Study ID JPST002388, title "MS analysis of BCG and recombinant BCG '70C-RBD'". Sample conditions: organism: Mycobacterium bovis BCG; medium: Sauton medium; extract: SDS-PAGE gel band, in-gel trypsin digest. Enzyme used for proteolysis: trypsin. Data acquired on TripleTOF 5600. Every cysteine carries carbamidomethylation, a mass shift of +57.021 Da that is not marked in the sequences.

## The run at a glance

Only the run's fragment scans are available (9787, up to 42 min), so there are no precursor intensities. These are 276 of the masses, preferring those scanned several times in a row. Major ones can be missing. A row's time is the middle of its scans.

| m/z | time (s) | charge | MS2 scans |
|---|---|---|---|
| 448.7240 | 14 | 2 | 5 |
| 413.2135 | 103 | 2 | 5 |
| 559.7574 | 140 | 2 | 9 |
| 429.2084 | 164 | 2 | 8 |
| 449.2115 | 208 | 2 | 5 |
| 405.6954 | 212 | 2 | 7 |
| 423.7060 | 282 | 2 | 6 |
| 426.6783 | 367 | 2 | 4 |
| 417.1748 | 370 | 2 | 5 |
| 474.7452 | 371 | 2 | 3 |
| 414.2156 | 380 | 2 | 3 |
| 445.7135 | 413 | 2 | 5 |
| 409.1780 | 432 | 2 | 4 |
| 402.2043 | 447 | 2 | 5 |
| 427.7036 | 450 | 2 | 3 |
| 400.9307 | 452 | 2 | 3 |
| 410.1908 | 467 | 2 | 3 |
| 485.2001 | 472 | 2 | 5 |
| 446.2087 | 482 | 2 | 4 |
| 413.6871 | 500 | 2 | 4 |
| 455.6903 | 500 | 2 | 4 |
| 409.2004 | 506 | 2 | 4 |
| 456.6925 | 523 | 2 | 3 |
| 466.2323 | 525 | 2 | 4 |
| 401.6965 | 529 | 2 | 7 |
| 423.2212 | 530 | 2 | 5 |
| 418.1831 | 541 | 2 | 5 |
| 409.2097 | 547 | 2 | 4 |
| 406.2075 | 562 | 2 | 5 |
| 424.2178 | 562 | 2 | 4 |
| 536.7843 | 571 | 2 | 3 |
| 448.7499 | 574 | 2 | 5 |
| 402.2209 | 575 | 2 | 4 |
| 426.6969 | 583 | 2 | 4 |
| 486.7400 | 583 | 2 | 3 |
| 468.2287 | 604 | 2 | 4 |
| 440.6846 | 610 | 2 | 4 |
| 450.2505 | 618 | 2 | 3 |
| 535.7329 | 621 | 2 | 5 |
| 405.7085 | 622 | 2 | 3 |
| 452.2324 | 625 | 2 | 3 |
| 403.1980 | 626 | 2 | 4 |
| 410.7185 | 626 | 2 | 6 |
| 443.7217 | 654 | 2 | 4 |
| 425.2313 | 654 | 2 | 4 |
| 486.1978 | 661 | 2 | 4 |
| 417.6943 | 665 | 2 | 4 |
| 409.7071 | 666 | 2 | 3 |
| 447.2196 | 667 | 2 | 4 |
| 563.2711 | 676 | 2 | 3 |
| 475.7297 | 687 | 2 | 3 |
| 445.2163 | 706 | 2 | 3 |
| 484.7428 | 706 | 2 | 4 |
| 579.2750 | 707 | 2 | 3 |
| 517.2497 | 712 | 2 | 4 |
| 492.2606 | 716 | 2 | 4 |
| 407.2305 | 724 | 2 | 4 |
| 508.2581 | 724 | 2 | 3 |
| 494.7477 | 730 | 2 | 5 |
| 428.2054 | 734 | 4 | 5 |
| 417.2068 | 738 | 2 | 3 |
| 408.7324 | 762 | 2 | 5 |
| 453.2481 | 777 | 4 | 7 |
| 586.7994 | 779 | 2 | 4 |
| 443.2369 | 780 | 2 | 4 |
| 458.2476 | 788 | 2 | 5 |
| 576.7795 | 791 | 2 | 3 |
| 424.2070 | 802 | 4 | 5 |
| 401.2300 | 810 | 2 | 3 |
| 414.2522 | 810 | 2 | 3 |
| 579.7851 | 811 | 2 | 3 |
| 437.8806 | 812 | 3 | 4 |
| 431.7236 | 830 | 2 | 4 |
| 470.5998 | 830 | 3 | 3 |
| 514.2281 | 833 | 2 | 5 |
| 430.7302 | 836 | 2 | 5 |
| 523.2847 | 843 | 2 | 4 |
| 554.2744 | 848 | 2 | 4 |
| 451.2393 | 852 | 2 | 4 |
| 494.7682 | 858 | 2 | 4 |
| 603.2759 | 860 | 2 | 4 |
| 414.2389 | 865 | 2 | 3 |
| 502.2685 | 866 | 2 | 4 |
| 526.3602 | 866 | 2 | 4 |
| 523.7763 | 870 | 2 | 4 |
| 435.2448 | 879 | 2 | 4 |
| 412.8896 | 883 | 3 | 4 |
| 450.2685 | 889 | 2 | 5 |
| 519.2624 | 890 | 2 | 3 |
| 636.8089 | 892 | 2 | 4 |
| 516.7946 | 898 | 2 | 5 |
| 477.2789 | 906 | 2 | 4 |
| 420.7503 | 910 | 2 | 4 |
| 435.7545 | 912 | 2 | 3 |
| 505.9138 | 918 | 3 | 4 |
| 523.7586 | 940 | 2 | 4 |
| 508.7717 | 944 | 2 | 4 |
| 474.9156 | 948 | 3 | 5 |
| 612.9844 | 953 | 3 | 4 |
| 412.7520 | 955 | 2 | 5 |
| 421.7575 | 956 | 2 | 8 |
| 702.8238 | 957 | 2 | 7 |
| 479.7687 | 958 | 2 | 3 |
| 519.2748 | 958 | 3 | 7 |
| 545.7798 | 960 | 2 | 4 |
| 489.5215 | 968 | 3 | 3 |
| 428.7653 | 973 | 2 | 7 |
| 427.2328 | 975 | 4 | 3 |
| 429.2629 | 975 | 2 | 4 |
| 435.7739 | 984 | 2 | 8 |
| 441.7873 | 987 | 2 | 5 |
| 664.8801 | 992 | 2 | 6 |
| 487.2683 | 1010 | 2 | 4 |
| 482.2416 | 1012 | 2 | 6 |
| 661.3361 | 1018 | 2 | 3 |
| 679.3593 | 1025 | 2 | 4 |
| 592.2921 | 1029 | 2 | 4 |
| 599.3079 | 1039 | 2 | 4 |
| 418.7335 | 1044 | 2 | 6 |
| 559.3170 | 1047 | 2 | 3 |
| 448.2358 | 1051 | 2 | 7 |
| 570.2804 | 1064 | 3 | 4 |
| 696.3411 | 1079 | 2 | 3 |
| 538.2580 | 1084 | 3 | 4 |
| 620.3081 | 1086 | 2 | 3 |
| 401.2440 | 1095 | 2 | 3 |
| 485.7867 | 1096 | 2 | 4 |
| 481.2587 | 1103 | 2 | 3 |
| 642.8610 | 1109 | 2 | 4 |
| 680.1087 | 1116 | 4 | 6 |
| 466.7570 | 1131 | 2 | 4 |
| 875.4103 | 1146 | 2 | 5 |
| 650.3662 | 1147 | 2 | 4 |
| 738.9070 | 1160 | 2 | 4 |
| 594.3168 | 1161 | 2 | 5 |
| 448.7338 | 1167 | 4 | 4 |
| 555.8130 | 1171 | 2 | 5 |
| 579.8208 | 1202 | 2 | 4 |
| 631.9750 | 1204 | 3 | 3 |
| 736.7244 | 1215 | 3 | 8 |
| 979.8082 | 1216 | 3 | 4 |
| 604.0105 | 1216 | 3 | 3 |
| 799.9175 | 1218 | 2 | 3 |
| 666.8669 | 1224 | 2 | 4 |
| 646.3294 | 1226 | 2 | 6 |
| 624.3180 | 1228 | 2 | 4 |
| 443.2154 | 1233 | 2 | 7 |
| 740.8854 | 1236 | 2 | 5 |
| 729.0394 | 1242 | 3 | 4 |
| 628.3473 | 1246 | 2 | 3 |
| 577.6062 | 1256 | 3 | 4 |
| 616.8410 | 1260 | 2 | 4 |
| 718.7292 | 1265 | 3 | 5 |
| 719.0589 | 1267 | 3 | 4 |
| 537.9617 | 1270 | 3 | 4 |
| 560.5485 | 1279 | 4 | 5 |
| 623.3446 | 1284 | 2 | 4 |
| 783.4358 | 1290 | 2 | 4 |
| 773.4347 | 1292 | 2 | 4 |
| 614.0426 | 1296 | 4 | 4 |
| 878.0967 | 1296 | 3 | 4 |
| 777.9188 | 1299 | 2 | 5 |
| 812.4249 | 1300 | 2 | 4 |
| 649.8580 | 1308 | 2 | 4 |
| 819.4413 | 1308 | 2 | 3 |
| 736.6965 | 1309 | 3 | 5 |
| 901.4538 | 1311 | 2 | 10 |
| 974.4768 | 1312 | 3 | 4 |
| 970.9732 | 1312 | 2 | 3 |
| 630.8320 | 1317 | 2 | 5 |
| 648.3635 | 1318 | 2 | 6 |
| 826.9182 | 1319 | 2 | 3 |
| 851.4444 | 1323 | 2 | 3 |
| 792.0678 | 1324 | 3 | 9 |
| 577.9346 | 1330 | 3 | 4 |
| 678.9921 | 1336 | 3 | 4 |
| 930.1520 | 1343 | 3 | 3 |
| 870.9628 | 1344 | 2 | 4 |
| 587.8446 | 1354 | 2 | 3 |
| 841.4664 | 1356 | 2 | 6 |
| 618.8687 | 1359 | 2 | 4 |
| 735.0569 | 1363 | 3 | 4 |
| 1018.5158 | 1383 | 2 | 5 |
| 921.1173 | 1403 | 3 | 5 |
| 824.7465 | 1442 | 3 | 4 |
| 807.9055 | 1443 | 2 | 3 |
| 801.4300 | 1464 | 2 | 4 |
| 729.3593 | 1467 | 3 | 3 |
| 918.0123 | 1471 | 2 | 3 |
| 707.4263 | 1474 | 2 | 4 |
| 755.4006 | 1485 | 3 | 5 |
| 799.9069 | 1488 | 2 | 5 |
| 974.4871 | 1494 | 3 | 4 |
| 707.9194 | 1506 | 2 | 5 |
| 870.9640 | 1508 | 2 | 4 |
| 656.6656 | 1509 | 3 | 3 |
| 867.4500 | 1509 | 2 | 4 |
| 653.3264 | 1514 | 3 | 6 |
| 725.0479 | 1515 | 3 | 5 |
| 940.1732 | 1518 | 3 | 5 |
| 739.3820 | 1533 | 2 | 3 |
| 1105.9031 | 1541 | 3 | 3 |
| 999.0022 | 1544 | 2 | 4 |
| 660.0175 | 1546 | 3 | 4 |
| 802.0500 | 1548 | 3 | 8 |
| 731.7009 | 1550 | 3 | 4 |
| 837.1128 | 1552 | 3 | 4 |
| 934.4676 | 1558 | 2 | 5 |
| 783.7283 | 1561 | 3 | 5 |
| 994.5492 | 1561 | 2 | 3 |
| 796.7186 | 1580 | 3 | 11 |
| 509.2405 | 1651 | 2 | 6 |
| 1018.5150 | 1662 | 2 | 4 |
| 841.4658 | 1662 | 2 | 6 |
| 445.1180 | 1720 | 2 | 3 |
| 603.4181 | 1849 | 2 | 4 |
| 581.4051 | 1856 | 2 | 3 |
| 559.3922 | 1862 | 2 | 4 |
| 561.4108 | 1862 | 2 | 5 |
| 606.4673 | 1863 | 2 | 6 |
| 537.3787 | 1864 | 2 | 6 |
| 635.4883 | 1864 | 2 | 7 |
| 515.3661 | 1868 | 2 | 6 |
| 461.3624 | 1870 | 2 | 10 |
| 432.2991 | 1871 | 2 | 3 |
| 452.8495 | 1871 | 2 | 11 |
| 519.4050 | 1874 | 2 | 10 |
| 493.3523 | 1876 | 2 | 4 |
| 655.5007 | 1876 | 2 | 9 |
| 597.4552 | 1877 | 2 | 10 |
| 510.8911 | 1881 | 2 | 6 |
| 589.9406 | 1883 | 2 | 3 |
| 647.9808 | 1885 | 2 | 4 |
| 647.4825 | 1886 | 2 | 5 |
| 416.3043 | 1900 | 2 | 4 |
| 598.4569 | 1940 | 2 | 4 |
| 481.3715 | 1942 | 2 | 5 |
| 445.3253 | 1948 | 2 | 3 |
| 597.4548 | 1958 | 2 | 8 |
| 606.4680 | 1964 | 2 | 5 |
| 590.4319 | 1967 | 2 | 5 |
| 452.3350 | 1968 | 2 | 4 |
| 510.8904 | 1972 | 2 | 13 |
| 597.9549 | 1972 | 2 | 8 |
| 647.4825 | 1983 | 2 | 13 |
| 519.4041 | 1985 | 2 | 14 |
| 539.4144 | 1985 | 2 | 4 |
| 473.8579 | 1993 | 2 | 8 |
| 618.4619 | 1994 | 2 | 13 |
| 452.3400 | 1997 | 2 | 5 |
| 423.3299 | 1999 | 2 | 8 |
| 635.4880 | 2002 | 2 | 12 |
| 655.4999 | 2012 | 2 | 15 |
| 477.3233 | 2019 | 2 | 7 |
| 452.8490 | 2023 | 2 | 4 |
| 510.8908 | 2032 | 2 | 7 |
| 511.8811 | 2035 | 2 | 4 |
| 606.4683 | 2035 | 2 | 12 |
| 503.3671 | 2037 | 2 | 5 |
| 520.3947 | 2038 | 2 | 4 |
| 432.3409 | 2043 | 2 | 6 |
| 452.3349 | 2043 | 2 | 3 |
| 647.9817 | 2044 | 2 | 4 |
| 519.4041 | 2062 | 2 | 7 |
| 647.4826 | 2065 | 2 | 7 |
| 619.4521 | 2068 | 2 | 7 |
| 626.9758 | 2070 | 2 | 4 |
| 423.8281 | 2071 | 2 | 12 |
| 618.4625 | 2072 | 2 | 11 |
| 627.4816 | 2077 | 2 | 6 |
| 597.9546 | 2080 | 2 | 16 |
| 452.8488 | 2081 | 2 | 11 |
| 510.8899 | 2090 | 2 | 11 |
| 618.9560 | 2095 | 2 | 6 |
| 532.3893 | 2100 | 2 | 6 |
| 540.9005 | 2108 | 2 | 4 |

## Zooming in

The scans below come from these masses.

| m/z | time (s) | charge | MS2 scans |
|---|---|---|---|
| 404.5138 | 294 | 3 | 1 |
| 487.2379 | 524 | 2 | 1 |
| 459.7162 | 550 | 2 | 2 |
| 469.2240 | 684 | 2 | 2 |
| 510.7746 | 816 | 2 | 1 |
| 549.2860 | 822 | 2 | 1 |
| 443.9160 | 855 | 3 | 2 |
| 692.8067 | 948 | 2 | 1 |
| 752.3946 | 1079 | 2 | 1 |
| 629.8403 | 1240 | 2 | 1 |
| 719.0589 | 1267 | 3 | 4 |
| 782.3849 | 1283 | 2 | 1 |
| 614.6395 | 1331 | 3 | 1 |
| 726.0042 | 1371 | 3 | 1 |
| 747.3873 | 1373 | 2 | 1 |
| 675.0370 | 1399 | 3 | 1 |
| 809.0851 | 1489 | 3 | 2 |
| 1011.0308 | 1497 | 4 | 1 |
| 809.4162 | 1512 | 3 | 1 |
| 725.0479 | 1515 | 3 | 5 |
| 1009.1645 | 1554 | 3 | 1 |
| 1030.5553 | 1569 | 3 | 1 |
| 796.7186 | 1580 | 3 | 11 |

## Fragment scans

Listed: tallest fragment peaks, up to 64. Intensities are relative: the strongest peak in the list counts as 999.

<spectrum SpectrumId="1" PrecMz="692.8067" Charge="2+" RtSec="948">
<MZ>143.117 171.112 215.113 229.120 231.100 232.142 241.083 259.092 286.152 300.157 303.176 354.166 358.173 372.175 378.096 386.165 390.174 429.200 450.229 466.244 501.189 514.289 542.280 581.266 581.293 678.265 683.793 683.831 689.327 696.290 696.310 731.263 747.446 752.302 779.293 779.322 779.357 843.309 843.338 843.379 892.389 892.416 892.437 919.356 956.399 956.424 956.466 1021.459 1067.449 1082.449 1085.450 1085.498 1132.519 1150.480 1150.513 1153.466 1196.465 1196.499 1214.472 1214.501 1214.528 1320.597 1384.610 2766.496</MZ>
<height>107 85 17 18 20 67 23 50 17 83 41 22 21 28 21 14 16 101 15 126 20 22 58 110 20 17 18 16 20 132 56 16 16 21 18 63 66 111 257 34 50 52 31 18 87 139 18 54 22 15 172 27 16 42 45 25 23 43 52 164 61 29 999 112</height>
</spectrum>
Leading candidate: AVEEIM[+15.9949]DDYAGR
Assignment confidence: 99%
Fragment ions:
143.117 a2
171.112 b2
215.113 y2-NH3
229.120 int(VE)
231.100 int(EE-CO)
232.142 y2
241.083 int(EE-H2O)
259.092 int(EE)
286.152 y3-NH3
300.157 b3
303.176 y3
354.166 int(EEI-H2O)
372.175 int(EEI)
378.096 int(M[+15.9949]DD)
390.174 int(EIM[+15.9949])
429.200 b4
466.244 y4
514.289 a5
542.280 b5
581.266 y5
678.265 y6-H2O
683.793 precursor-H2O^2
689.327 b6
696.290 y6
779.322 y7-CH4SO
843.338 y7
892.416 y8-CH4SO
919.356 b8
956.424 y8
1021.459 y9-CH4SO
1067.449 y9-H2O
1082.449 b9
1085.450 y9
1150.513 y10-CH4SO
1153.466 b10
1196.499 y10-H2O
1214.501 y10
1384.610 precursor

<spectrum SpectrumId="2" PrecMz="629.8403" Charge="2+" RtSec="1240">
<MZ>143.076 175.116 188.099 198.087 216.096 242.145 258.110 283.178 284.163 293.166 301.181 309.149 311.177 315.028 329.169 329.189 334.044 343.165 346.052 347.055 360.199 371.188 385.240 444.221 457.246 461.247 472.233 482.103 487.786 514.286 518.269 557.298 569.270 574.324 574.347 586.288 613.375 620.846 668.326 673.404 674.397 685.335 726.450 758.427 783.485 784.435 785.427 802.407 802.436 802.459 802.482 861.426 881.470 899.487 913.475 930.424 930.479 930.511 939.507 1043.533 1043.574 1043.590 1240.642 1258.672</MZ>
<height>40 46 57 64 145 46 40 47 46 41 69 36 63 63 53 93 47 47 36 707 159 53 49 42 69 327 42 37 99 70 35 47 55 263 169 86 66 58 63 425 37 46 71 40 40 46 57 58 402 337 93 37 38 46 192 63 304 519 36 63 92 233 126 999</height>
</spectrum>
Leading candidate: NTLQEVLTGGAR
Assignment confidence: 99%
Fragment ions:
175.116 y1
188.099 a2
198.087 b2-H2O
216.096 b2
258.110 int(QE)
301.181 a3
311.177 b3-H2O
329.189 b3
343.165 y4-NH3
360.199 y4
371.188 int(LQE)
444.221 y5-NH3
457.246 b4
461.247 y5
557.298 y6-NH3
569.270 b5-NH3
574.324 y6
586.288 b5
620.846 precursor-H2O^2
668.326 b6-NH3
673.404 y7
674.397 y7+i
685.335 b6
784.435 y8-H2O
785.427 y8-NH3
802.436 y8
881.470 b8-H2O
899.487 b8
913.475 y9-NH3
930.511 y9
939.507 b9-NH3
1043.590 y10
1258.672 precursor

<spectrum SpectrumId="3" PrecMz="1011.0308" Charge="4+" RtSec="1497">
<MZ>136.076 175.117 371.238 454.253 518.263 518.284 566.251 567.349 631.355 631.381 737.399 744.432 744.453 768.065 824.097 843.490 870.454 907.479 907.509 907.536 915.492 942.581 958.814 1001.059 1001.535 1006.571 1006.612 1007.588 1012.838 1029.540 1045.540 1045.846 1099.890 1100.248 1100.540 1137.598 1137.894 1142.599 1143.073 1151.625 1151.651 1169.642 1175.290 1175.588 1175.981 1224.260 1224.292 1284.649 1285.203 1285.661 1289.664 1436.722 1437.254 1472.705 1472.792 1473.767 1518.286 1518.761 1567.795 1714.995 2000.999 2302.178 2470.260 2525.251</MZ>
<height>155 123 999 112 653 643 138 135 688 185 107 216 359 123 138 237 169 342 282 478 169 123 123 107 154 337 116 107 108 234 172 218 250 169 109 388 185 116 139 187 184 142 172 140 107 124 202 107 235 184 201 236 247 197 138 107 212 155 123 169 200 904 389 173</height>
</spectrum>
Leading candidate: unassigned

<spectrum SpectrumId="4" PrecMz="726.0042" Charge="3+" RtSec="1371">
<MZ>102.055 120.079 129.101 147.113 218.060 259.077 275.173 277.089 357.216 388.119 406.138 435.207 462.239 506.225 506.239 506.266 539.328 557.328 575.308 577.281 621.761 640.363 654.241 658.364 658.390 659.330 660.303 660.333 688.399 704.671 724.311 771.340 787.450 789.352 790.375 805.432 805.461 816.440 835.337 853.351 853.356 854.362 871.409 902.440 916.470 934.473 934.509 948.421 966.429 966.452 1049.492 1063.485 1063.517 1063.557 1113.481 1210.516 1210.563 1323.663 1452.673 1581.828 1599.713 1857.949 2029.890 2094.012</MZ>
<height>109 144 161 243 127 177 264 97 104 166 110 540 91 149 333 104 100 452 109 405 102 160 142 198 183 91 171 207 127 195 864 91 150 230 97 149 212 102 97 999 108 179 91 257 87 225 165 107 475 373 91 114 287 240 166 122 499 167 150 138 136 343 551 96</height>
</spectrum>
Leading candidate: KLDTVTFEEM[+15.9949]LEM[+15.9949]AACGAK
Assignment confidence: 99%
Fragment ions:
102.055 imm. E
120.079 imm. F
129.101 y1-H2O
147.113 y1
218.060 int(CG)
259.077 int(EM[+15.9949]-H2O)
275.173 y3
277.089 int(EM[+15.9949])
357.216 b3
435.207 y4
506.239 y5
539.328 b5-H2O
557.328 b5
577.281 y6
621.761 y11^2
640.363 b6-H2O
658.390 b6
704.671 precursor-CH4SO^3
724.311 y7
787.450 b7-H2O
789.352 y8-CH4SO
805.432 b7
835.337 y8-H2O
853.356 y8
871.409 b15^2
902.440 y9-CH4SO
916.470 b8-H2O
934.473 b8
948.421 y9-H2O
966.429 y9
1063.517 b9
1113.481 y10
1210.563 b10
1323.663 b11
1452.673 b12
1599.713 b13
2029.890 b18

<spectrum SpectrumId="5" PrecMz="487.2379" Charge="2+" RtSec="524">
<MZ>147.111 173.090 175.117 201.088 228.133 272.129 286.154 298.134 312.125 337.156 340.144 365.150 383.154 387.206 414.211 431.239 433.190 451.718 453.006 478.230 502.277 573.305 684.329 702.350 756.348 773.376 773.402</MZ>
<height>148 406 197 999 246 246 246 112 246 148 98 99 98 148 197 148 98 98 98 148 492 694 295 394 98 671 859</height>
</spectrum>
Leading candidate: AEAEAAQQR
Assignment confidence: 99%
Fragment ions:
173.090 a2
175.117 y1
201.088 b2
272.129 b3
286.154 y2-NH3
383.154 b4-H2O
387.206 y7^2
414.211 y3-NH3
431.239 y3
451.718 y8^2
478.230 precursor-H2O^2
502.277 y4
573.305 y5
684.329 y6-H2O
702.350 y6
756.348 y7-NH3
773.402 y7

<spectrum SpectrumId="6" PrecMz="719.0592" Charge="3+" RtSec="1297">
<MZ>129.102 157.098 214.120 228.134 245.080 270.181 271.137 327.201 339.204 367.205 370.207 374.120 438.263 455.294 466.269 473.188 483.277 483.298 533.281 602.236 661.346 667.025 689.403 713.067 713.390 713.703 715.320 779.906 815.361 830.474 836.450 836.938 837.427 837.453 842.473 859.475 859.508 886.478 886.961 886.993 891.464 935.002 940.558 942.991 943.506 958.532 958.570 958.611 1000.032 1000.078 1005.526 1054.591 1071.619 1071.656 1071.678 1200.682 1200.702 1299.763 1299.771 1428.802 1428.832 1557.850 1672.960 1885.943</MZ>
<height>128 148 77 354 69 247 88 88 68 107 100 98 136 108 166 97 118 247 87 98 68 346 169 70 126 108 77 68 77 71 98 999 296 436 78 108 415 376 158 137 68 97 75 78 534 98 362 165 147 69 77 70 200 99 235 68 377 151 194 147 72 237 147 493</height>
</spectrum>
Leading candidate: GVINVN[+0.9840]EEVEIVGIRPSTTK
Assignment confidence: 90%
Fragment ions:
129.102 a2
157.098 b2
214.120 int(NV)
228.134 int(IN)
245.080 int(N[+0.9840]E)
270.181 b3
327.201 int(VIN)
367.205 b4-NH3
374.120 int(N[+0.9840]EE)
455.294 a5
466.269 b5-NH3
473.188 int(VN[+0.9840]EE)
483.298 b5
533.281 y5
667.025 y18^3
689.403 y6
713.067 precursor-H2O^3
713.390 precursor-NH3^3
836.938 y15^2
837.427 y15^2+i
837.453 y15^2+i
842.473 y8-NH3
859.508 y8
886.478 y16^2
886.993 y16^2+i
935.002 y17-NH3^2
940.558 y9-H2O
943.506 y17^2
958.570 y9
1000.032 y18^2
1071.656 y10
1200.702 y11
1299.763 y12
1428.802 y13
1557.850 y14
1885.943 y17

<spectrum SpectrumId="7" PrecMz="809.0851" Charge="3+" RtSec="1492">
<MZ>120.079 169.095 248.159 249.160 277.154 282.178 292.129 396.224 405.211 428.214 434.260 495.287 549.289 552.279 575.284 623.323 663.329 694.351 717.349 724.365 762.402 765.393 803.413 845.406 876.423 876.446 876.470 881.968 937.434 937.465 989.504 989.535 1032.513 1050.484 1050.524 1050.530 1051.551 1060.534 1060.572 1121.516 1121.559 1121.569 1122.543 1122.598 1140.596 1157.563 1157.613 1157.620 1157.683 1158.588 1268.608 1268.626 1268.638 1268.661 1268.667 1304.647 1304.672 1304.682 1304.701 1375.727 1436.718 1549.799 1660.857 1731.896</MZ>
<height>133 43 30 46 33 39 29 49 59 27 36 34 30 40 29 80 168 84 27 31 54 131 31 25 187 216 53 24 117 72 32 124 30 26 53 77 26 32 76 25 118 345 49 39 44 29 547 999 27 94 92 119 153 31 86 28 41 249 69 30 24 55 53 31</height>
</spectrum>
Leading candidate: LYQFAAAGDLAFPAINVNDSVTK
Assignment confidence: 99%
Fragment ions:
120.079 imm. F
169.095 int(PA)
248.159 y2
249.160 a2
277.154 b2
282.178 int(PAI)
292.129 int(YQ)
396.224 int(PAIN)
405.211 b3
434.260 y4
495.287 int(PAINV)
549.289 y5
552.279 b4
623.323 b5
663.329 y6
694.351 b6
762.402 y7
765.393 b7
803.413 precursor-NH3^3
876.446 y8
937.434 b9
937.465 y19^2
989.535 y9
1032.513 b10-H2O
1050.524 b10
1060.572 y10
1121.559 b11
1140.596 y11-NH3
1157.613 y11
1268.626 b12
1304.682 y12
1375.727 y13
1436.718 b14
1549.799 b15
1660.857 y16
1731.896 y17

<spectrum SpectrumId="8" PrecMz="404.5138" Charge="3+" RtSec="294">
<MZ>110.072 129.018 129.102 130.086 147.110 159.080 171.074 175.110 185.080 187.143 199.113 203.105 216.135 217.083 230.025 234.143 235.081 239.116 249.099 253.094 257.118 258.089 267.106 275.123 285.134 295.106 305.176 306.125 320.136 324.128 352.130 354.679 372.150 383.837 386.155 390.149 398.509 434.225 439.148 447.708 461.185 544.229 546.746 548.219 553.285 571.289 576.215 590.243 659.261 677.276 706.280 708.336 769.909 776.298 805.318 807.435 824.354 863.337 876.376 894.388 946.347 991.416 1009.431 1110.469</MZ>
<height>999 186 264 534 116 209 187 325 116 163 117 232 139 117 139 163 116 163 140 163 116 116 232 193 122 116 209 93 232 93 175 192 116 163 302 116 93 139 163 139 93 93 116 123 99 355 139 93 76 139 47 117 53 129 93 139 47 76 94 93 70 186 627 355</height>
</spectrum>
Leading candidate: TTDADHHEASK
Assignment confidence: 99%
Fragment ions:
110.072 imm. H
129.102 y1-H2O
130.086 y1-NH3
147.110 y1
175.110 a2
203.105 b2
216.135 y2-H2O
217.083 int(TD)
234.143 y2
239.116 int(HE-CO)
249.099 int(HE-H2O)
253.094 int(DH)
267.106 int(HE)
275.123 int(HH)
305.176 y3
324.128 int(ADH)
354.679 y6^2
390.149 int(DHH)
398.509 precursor-H2O^3
434.225 y4
439.148 int(DADH)
447.708 y8^2
461.185 int(ADHH)
546.746 y10-H2O^2
553.285 y5-H2O
571.289 y5
708.336 y6
876.376 y8-H2O
894.388 y8
991.416 y9-H2O
1009.431 y9
1110.469 y10

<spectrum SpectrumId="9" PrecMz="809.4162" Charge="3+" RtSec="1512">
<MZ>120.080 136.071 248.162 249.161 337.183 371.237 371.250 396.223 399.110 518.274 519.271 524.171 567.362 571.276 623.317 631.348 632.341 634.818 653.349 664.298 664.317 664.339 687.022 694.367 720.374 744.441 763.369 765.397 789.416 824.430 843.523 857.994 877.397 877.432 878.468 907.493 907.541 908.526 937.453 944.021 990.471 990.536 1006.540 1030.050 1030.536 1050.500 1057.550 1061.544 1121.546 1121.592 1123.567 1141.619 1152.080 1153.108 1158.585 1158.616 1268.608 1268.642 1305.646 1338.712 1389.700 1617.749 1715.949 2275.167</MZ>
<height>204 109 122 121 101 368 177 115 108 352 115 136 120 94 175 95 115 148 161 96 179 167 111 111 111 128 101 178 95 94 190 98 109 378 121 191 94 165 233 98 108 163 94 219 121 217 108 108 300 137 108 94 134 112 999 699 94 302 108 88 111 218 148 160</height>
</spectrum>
Relative to scan 7, this peptide measures about 0.99 Da heavier. Shared peaks include scan 7's b5, b7, b9, b10, b11, b12 and y2. Moved by the same mass: scan 7's y6 to 664.317, y8 to 877.432, y9 to 990.536, y10 to 1061.544, y11 to 1158.585.
Leading candidate: LYQFAAAGDLAFPAINVN[+0.9840]DSVTK
Assignment confidence: 90%
Fragment ions:
120.080 imm. F
248.162 y2
249.161 a2
396.223 int(PAIN)
571.276 y11-NH3^2
623.317 b5
653.349 y12^2
664.317 y6
694.367 b6
763.369 y7
765.397 b7
877.432 y8
937.453 b9
990.536 y9
1050.500 b10
1061.544 y10
1121.546 b11
1141.619 y11-NH3
1158.585 y11
1268.642 b12
1305.646 y12

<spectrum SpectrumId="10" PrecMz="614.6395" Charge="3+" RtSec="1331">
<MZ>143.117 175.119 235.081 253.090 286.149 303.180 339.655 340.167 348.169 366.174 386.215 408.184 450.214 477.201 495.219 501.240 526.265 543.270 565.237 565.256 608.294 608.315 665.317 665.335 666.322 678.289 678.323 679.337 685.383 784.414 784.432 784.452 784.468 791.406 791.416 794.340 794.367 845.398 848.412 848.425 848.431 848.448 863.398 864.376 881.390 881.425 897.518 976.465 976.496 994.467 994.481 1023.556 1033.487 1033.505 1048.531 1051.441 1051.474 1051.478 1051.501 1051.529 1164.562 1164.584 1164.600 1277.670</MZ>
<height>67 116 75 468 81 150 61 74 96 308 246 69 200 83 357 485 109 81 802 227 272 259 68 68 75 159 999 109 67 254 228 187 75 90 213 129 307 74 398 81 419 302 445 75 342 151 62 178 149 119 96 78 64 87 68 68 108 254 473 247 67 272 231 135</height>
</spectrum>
Leading candidate: DHLELGESLGLIDM[+15.9949]QR
Assignment confidence: 99%
Fragment ions:
175.119 y1
235.081 b2-H2O
253.090 b2
286.149 y2-NH3
303.180 y2
339.655 y5^2
348.169 b3-H2O
366.174 b3
386.215 y3-CH4SO
450.214 y3
477.201 b4-H2O
495.219 b4
501.240 y4-CH4SO
526.265 b10^2
565.237 y4
608.294 b5
665.317 b6
665.335 y12-H2O^2
678.323 y5
679.337 y5+i
784.432 y7-CH4SO
791.406 y6
794.367 b7
848.431 y7
863.398 b8-H2O
881.390 b8
897.518 y8-CH4SO
976.465 b9-H2O
994.481 b9
1033.487 b10-H2O
1048.531 y9
1051.501 b10
1164.584 b11
1277.670 b12

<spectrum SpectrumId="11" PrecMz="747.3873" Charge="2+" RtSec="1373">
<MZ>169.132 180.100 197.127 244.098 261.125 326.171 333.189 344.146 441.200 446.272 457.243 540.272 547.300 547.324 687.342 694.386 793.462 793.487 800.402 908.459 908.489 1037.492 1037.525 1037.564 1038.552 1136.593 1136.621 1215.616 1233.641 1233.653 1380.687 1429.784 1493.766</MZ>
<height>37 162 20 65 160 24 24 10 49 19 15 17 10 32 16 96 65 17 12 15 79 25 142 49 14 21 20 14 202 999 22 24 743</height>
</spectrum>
Leading candidate: unknown

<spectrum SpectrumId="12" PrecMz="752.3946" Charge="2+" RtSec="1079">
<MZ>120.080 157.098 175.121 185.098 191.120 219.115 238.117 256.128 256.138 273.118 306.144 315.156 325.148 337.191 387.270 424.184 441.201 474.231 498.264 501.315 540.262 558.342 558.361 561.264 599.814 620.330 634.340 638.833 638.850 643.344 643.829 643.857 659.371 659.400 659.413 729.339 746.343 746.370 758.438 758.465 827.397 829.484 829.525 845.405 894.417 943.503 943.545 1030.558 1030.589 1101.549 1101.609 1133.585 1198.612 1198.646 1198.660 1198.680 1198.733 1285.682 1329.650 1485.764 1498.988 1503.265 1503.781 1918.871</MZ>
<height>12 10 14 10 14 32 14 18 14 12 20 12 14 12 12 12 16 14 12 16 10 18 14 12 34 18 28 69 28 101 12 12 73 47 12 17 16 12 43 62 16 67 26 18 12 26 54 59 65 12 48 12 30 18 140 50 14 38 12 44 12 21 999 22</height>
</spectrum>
Leading candidate: FASPASNAVTGNVIR
Assignment confidence: 99%
Fragment ions:
120.080 imm. F
175.121 y1
191.120 a2
219.115 b2
238.117 int(ASP-H2O)
256.128 int(ASP)
273.118 int(ASN)
306.144 b3
387.270 y3
441.201 int(PASNA)
474.231 b5
501.315 y4
558.342 y5
561.264 b6
599.814 y12^2
634.340 y13-H2O^2
643.344 y13^2
643.857 y13^2+i
659.371 y6
729.339 b8-NH3
746.343 b8
758.465 y7
827.397 b9-H2O
829.484 y8
845.405 b9
943.545 y9
1030.558 y10
1101.609 y11
1198.612 b13-H2O
1198.660 y12
1285.682 y13
1329.650 b14
1503.781 precursor

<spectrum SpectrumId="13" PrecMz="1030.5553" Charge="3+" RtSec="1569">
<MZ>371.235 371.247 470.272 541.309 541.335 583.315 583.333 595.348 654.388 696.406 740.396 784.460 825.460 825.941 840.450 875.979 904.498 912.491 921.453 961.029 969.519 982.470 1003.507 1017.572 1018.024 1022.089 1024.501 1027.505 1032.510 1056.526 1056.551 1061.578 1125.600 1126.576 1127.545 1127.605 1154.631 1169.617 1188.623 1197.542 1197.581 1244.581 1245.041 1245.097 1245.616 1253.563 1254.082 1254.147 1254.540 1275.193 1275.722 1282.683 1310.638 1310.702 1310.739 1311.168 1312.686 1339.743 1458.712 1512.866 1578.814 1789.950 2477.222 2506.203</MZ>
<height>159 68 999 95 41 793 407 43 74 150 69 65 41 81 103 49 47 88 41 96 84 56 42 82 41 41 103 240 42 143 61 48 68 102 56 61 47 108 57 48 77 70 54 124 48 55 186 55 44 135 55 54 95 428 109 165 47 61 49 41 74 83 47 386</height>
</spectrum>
Leading candidate: TTHHLFQPLLYQVATGIISEGEIAPPTR
Assignment confidence: 90%
Fragment ions:
371.235 int(GIIS)
470.272 y4
541.309 y5
654.388 y6
740.396 b12^2
825.460 b14^2
840.450 y8
875.979 b15^2
904.498 b16^2
961.029 b17^2
969.519 y9
1017.572 b18^2
1056.526 y10
1125.600 b20^2
1169.617 y11
1188.623 b10
1275.193 b23^2
1282.683 y12
1310.702 b24^2
1339.743 y13
1578.814 b13
1789.950 b16-H2O

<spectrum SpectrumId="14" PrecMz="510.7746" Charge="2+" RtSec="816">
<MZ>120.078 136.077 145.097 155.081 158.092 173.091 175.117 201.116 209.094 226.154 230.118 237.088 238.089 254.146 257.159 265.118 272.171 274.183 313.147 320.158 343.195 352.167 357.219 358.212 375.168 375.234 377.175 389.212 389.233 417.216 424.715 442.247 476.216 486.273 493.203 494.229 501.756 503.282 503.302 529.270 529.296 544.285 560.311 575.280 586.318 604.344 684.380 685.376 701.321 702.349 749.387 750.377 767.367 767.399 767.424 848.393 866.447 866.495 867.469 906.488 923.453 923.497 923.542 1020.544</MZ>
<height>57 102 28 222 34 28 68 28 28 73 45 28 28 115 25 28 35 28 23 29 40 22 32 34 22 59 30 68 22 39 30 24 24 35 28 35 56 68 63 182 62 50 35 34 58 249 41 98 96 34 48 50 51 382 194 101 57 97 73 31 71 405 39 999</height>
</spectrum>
Leading candidate: PGVYTQTVR
Assignment confidence: 99%
Fragment ions:
136.077 imm. Y
155.081 b2
158.092 y1-NH3
175.117 y1
226.154 a3
230.118 int(TQ)
254.146 b3
257.159 y2-NH3
265.118 int(YT)
274.183 y2
320.158 int(GVY)
357.219 y3-H2O
358.212 y3-NH3
375.234 y3
389.212 a4
417.216 b4
486.273 y4-NH3
494.229 int(YTQT)
501.756 precursor-H2O^2
503.302 y4
586.318 y5-H2O
604.344 y5
749.387 y6-H2O
750.377 y6-NH3
767.399 y6
866.495 y7
906.488 y8-NH3
923.497 y8
1020.544 precursor

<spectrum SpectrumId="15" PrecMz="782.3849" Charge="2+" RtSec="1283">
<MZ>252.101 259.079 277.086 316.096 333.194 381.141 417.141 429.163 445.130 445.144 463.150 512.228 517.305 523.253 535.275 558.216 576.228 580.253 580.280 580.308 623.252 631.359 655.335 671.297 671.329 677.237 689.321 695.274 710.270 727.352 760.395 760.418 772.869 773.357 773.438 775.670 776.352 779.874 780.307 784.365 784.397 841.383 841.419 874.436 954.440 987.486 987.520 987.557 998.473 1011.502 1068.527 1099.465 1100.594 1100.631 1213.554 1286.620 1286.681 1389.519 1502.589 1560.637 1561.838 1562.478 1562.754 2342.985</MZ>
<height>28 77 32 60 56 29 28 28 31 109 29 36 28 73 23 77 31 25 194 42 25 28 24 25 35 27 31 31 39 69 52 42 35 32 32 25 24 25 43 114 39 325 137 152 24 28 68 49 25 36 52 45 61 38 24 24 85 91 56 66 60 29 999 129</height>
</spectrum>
Leading candidate: EM[+15.9949]GELLNENAIWK selected as M+1
Assignment confidence: 99%
Fragment ions:
259.079 b2-H2O
277.086 b2
316.096 b3-H2O
333.194 y2
445.144 b4-H2O
463.150 b4
512.228 b5-CH4SO
517.305 y4
558.216 b5-H2O
576.228 b5
631.359 y5
671.297 b6-H2O
689.321 b6
760.395 y6
772.869 precursor-H2O^2
773.357 precursor-NH3^2
874.436 y7
987.520 y8
1099.465 b10-H2O
1100.594 y9
1213.554 b11-NH3
1286.681 y11
1562.754 precursor

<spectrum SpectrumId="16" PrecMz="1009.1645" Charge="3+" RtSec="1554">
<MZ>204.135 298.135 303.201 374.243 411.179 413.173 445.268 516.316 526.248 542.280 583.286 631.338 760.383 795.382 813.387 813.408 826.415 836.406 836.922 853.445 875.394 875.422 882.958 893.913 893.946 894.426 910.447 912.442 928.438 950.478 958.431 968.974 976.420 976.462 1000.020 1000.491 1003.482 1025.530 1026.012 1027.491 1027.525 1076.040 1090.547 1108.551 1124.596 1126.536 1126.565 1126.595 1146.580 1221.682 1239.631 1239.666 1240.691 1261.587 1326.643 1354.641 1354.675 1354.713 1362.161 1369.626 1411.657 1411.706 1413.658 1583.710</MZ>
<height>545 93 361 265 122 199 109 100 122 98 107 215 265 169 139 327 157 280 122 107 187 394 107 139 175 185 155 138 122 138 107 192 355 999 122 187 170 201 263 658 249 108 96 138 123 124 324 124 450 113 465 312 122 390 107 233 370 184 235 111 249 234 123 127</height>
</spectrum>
Leading candidate: ELADLDGVDVVIDPAELDGITDEDAAAVGK
Assignment confidence: 99%
Fragment ions:
204.135 y2
298.135 int(PAE)
303.201 y3
374.243 y4
411.179 b4-H2O
413.173 int(DPAE)
445.268 y5
516.316 y6
526.248 int(PAELD)
542.280 b5
631.338 y7
760.383 y8
795.382 b8-H2O
813.408 b8
836.406 y17^2
836.922 y17^2+i
875.422 y9
893.913 y18^2
894.426 y18^2+i
910.447 b9-H2O
928.438 b9
950.478 y19^2
958.431 y10-H2O
976.462 y10
1000.020 y20^2
1003.482 precursor-NH3^3
1027.491 b10
1108.551 b11-H2O
1126.565 b11
1146.580 y12
1221.682 b12-H2O
1239.631 b12
1261.587 y13
1354.675 b13

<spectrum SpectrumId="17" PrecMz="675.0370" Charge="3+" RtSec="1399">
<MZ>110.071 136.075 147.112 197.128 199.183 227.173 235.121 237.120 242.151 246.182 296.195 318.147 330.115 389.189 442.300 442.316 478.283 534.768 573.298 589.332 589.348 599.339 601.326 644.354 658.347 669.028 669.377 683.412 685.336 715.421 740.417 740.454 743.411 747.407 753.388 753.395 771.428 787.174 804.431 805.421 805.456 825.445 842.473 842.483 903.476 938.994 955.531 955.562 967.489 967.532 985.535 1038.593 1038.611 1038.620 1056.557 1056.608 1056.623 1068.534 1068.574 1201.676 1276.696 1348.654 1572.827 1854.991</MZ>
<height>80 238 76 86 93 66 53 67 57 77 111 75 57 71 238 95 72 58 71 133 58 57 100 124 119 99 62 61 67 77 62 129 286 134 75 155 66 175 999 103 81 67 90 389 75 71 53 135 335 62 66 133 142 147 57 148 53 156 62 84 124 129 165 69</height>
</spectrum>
Leading candidate: ALLQM[+15.9949]AVVLTYGASM[+15.9949]PVVK
Assignment confidence: 99%
Fragment ions:
136.075 imm. Y
147.112 y1
197.128 int(PV)
199.183 int(LL-CO)
227.173 int(LL)
242.151 int(LQ)
246.182 y2
296.195 int(PVV)
318.147 int(M[+15.9949]AV)
389.189 int(LQM[+15.9949])
442.300 y4
534.768 y10^2
573.298 b5
589.332 y5
644.354 b6
658.347 y6-H2O
669.028 precursor-H2O^3
683.412 y7-CH4SO
715.421 a7
743.411 b7
747.407 y7
804.431 y8
805.421 y8+i
825.445 b8-NH3
842.483 b8
955.562 b9
967.489 y9
967.532 y18-H2O^2
1038.593 b10-H2O
1056.608 b10
1068.534 y10
1201.676 b11-H2O
1276.696 b12

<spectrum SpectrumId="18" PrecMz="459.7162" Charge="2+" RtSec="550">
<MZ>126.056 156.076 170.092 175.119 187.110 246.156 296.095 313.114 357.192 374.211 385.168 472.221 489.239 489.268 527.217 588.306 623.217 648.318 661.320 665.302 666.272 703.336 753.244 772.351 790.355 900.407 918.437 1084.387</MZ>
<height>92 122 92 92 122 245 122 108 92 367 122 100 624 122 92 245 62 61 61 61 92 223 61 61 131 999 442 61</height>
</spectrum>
Leading candidate: QSDVDQAR
Assignment confidence: 99%
Fragment ions:
175.119 y1
246.156 y2
313.114 b3-H2O
357.192 y3-NH3
374.211 y3
472.221 y4-NH3
489.239 y4
527.217 b5-H2O
588.306 y5
703.336 y6
772.351 y7-H2O
790.355 y7

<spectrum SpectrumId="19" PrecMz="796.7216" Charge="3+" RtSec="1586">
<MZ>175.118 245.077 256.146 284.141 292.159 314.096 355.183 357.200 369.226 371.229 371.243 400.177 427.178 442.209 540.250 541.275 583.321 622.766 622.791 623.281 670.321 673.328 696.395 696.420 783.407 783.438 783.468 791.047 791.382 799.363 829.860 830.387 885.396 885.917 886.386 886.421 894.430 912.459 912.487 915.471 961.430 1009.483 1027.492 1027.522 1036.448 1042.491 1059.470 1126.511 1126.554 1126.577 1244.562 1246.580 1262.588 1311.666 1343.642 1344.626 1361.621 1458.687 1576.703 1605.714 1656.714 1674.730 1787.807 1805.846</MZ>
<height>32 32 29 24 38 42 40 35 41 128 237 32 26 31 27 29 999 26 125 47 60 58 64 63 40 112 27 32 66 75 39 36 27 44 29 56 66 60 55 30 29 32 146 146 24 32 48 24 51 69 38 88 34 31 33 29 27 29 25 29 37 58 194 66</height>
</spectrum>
Leading candidate: unassigned

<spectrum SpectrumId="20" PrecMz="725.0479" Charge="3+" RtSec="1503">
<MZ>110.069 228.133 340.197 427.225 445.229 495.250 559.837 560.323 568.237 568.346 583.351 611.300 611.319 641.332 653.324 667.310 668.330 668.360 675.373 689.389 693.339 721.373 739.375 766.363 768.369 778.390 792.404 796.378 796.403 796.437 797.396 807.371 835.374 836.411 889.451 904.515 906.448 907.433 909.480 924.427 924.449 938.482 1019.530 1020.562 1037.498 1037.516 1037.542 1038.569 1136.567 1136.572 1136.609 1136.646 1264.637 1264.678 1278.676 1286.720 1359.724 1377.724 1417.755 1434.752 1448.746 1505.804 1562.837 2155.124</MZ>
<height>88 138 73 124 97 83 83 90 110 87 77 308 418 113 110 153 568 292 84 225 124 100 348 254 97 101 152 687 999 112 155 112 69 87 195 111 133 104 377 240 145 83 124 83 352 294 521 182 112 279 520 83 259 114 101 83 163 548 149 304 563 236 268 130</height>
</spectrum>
Leading candidate: SLDHDVVSALVQLGAGPSSLAH
Assignment confidence: 99%
Fragment ions:
110.069 imm. H
228.133 int(VQ)
340.197 y3
427.225 y4
568.237 b5
611.319 y6
667.310 b6
668.330 y7
689.389 b13^2
721.373 y8-H2O
739.375 y8
766.363 b7
778.390 y9-H2O
796.403 y9
797.396 y9+i
835.374 b8-H2O
906.448 b9-H2O
909.480 y10
924.449 b9
1019.530 b10-H2O
1037.516 b10
1037.542 y11
1136.609 b11
1264.637 b12
1359.724 b13-H2O
1377.724 b13
1417.755 b14-NH3
1434.752 b14
1505.804 b15
1562.837 b16

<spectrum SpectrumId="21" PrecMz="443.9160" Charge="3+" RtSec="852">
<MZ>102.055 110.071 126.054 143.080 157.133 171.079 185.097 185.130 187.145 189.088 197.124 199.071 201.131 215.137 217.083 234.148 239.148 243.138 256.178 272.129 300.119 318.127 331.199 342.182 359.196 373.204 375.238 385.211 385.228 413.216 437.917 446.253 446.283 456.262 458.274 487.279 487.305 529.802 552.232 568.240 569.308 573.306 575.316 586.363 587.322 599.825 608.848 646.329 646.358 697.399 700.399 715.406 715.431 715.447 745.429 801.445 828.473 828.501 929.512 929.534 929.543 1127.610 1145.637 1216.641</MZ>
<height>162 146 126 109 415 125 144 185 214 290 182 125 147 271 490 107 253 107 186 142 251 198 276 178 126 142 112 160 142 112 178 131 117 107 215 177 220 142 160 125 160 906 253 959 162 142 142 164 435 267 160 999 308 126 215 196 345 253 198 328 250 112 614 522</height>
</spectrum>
Leading candidate: LASETLEVRPSK
Assignment confidence: 99%
Fragment ions:
102.055 imm. E
157.133 a2
185.097 int(PS)
185.130 b2
187.145 int(TL-CO)
189.088 int(SE-CO)
199.071 int(SE-H2O)
215.137 int(TL)
217.083 int(SE)
234.148 y2
243.138 int(LE)
256.178 int(VR)
300.119 int(SET-H2O)
318.127 int(SET)
331.199 y3
385.228 int(EVR)
437.917 precursor-H2O^3
456.262 y8-H2O^2
487.305 y4
529.802 y9^2
573.306 y10^2
586.363 y5
599.825 y11-H2O^2
608.848 y11^2
697.399 y6-H2O
715.406 y6
828.501 y7
929.543 y8
1127.610 y10-H2O
1145.637 y10
1216.641 y11

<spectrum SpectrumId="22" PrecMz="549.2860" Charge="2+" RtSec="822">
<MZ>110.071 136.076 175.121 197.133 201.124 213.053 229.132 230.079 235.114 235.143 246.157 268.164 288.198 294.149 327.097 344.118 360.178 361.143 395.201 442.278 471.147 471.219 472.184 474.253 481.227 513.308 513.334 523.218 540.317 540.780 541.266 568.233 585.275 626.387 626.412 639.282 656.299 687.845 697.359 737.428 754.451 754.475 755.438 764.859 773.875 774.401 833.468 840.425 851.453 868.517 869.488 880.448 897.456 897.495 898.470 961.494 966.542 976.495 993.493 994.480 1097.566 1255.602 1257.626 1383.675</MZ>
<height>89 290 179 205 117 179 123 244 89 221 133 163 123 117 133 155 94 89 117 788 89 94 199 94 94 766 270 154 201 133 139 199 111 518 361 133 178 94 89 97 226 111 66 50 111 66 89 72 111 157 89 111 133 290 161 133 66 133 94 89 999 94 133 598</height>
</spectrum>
Leading candidate: NDNQLAPVAR
Assignment confidence: 99%
Fragment ions:
175.121 y1
197.133 int(PV)
213.053 b2-NH3
229.132 y2-NH3
230.079 b2
246.157 y2
268.164 int(APV)
327.097 b3-NH3
344.118 b3
442.278 y4
471.219 int(DNQL)
472.184 b4
513.308 y5
540.780 precursor-NH3^2
568.233 b5-NH3
585.275 b5
626.387 y6
639.282 b6-NH3
656.299 b6
737.428 y7-NH3
754.451 y7
851.453 y8-NH3
868.517 y8
1097.566 precursor

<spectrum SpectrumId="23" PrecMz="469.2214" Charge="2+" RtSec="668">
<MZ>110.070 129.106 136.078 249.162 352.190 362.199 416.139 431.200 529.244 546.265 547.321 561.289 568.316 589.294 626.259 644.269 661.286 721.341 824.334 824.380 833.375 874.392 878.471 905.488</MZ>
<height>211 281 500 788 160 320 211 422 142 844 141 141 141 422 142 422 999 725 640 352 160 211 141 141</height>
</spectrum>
Leading candidate: no confident match

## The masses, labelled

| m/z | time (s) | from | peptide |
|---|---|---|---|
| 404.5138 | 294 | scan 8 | TTDADHHEASK |
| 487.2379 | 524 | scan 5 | AEAEAAQQR |
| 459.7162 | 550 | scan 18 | QSDVDQAR |
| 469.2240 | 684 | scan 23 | unknown |
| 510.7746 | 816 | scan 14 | PGVYTQTVR |
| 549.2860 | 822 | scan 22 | NDNQLAPVAR |
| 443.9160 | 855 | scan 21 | LASETLEVRPSK |
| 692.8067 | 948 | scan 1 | AVEEIM[+15.9949]DDYAGR |
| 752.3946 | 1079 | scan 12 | FASPASNAVTGNVIR |
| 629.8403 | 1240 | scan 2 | NTLQEVLTGGAR |
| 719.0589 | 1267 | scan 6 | GVINVN[+0.9840]EEVEIVGIRPSTTK |
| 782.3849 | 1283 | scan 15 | EM[+15.9949]GELLNENAIWK selected as M+1 |
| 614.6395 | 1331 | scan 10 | DHLELGESLGLIDM[+15.9949]QR |
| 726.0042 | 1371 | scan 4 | KLDTVTFEEM[+15.9949]LEM[+15.9949]AACGAK |
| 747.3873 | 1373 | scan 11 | unknown |
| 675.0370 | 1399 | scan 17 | ALLQM[+15.9949]AVVLTYGASM[+15.9949]PVVK |
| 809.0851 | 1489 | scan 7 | LYQFAAAGDLAFPAINVNDSVTK |
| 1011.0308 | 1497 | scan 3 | unknown |
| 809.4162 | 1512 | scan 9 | LYQFAAAGDLAFPAINVN[+0.9840]DSVTK |
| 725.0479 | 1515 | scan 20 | SLDHDVVSALVQLGAGPSSLAH |
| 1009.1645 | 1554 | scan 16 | ELADLDGVDVVIDPAELDGITDEDAAAVGK |
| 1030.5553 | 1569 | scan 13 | TTHHLFQPLLYQVATGIISEGEIAPPTR |
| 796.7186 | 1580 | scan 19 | unknown |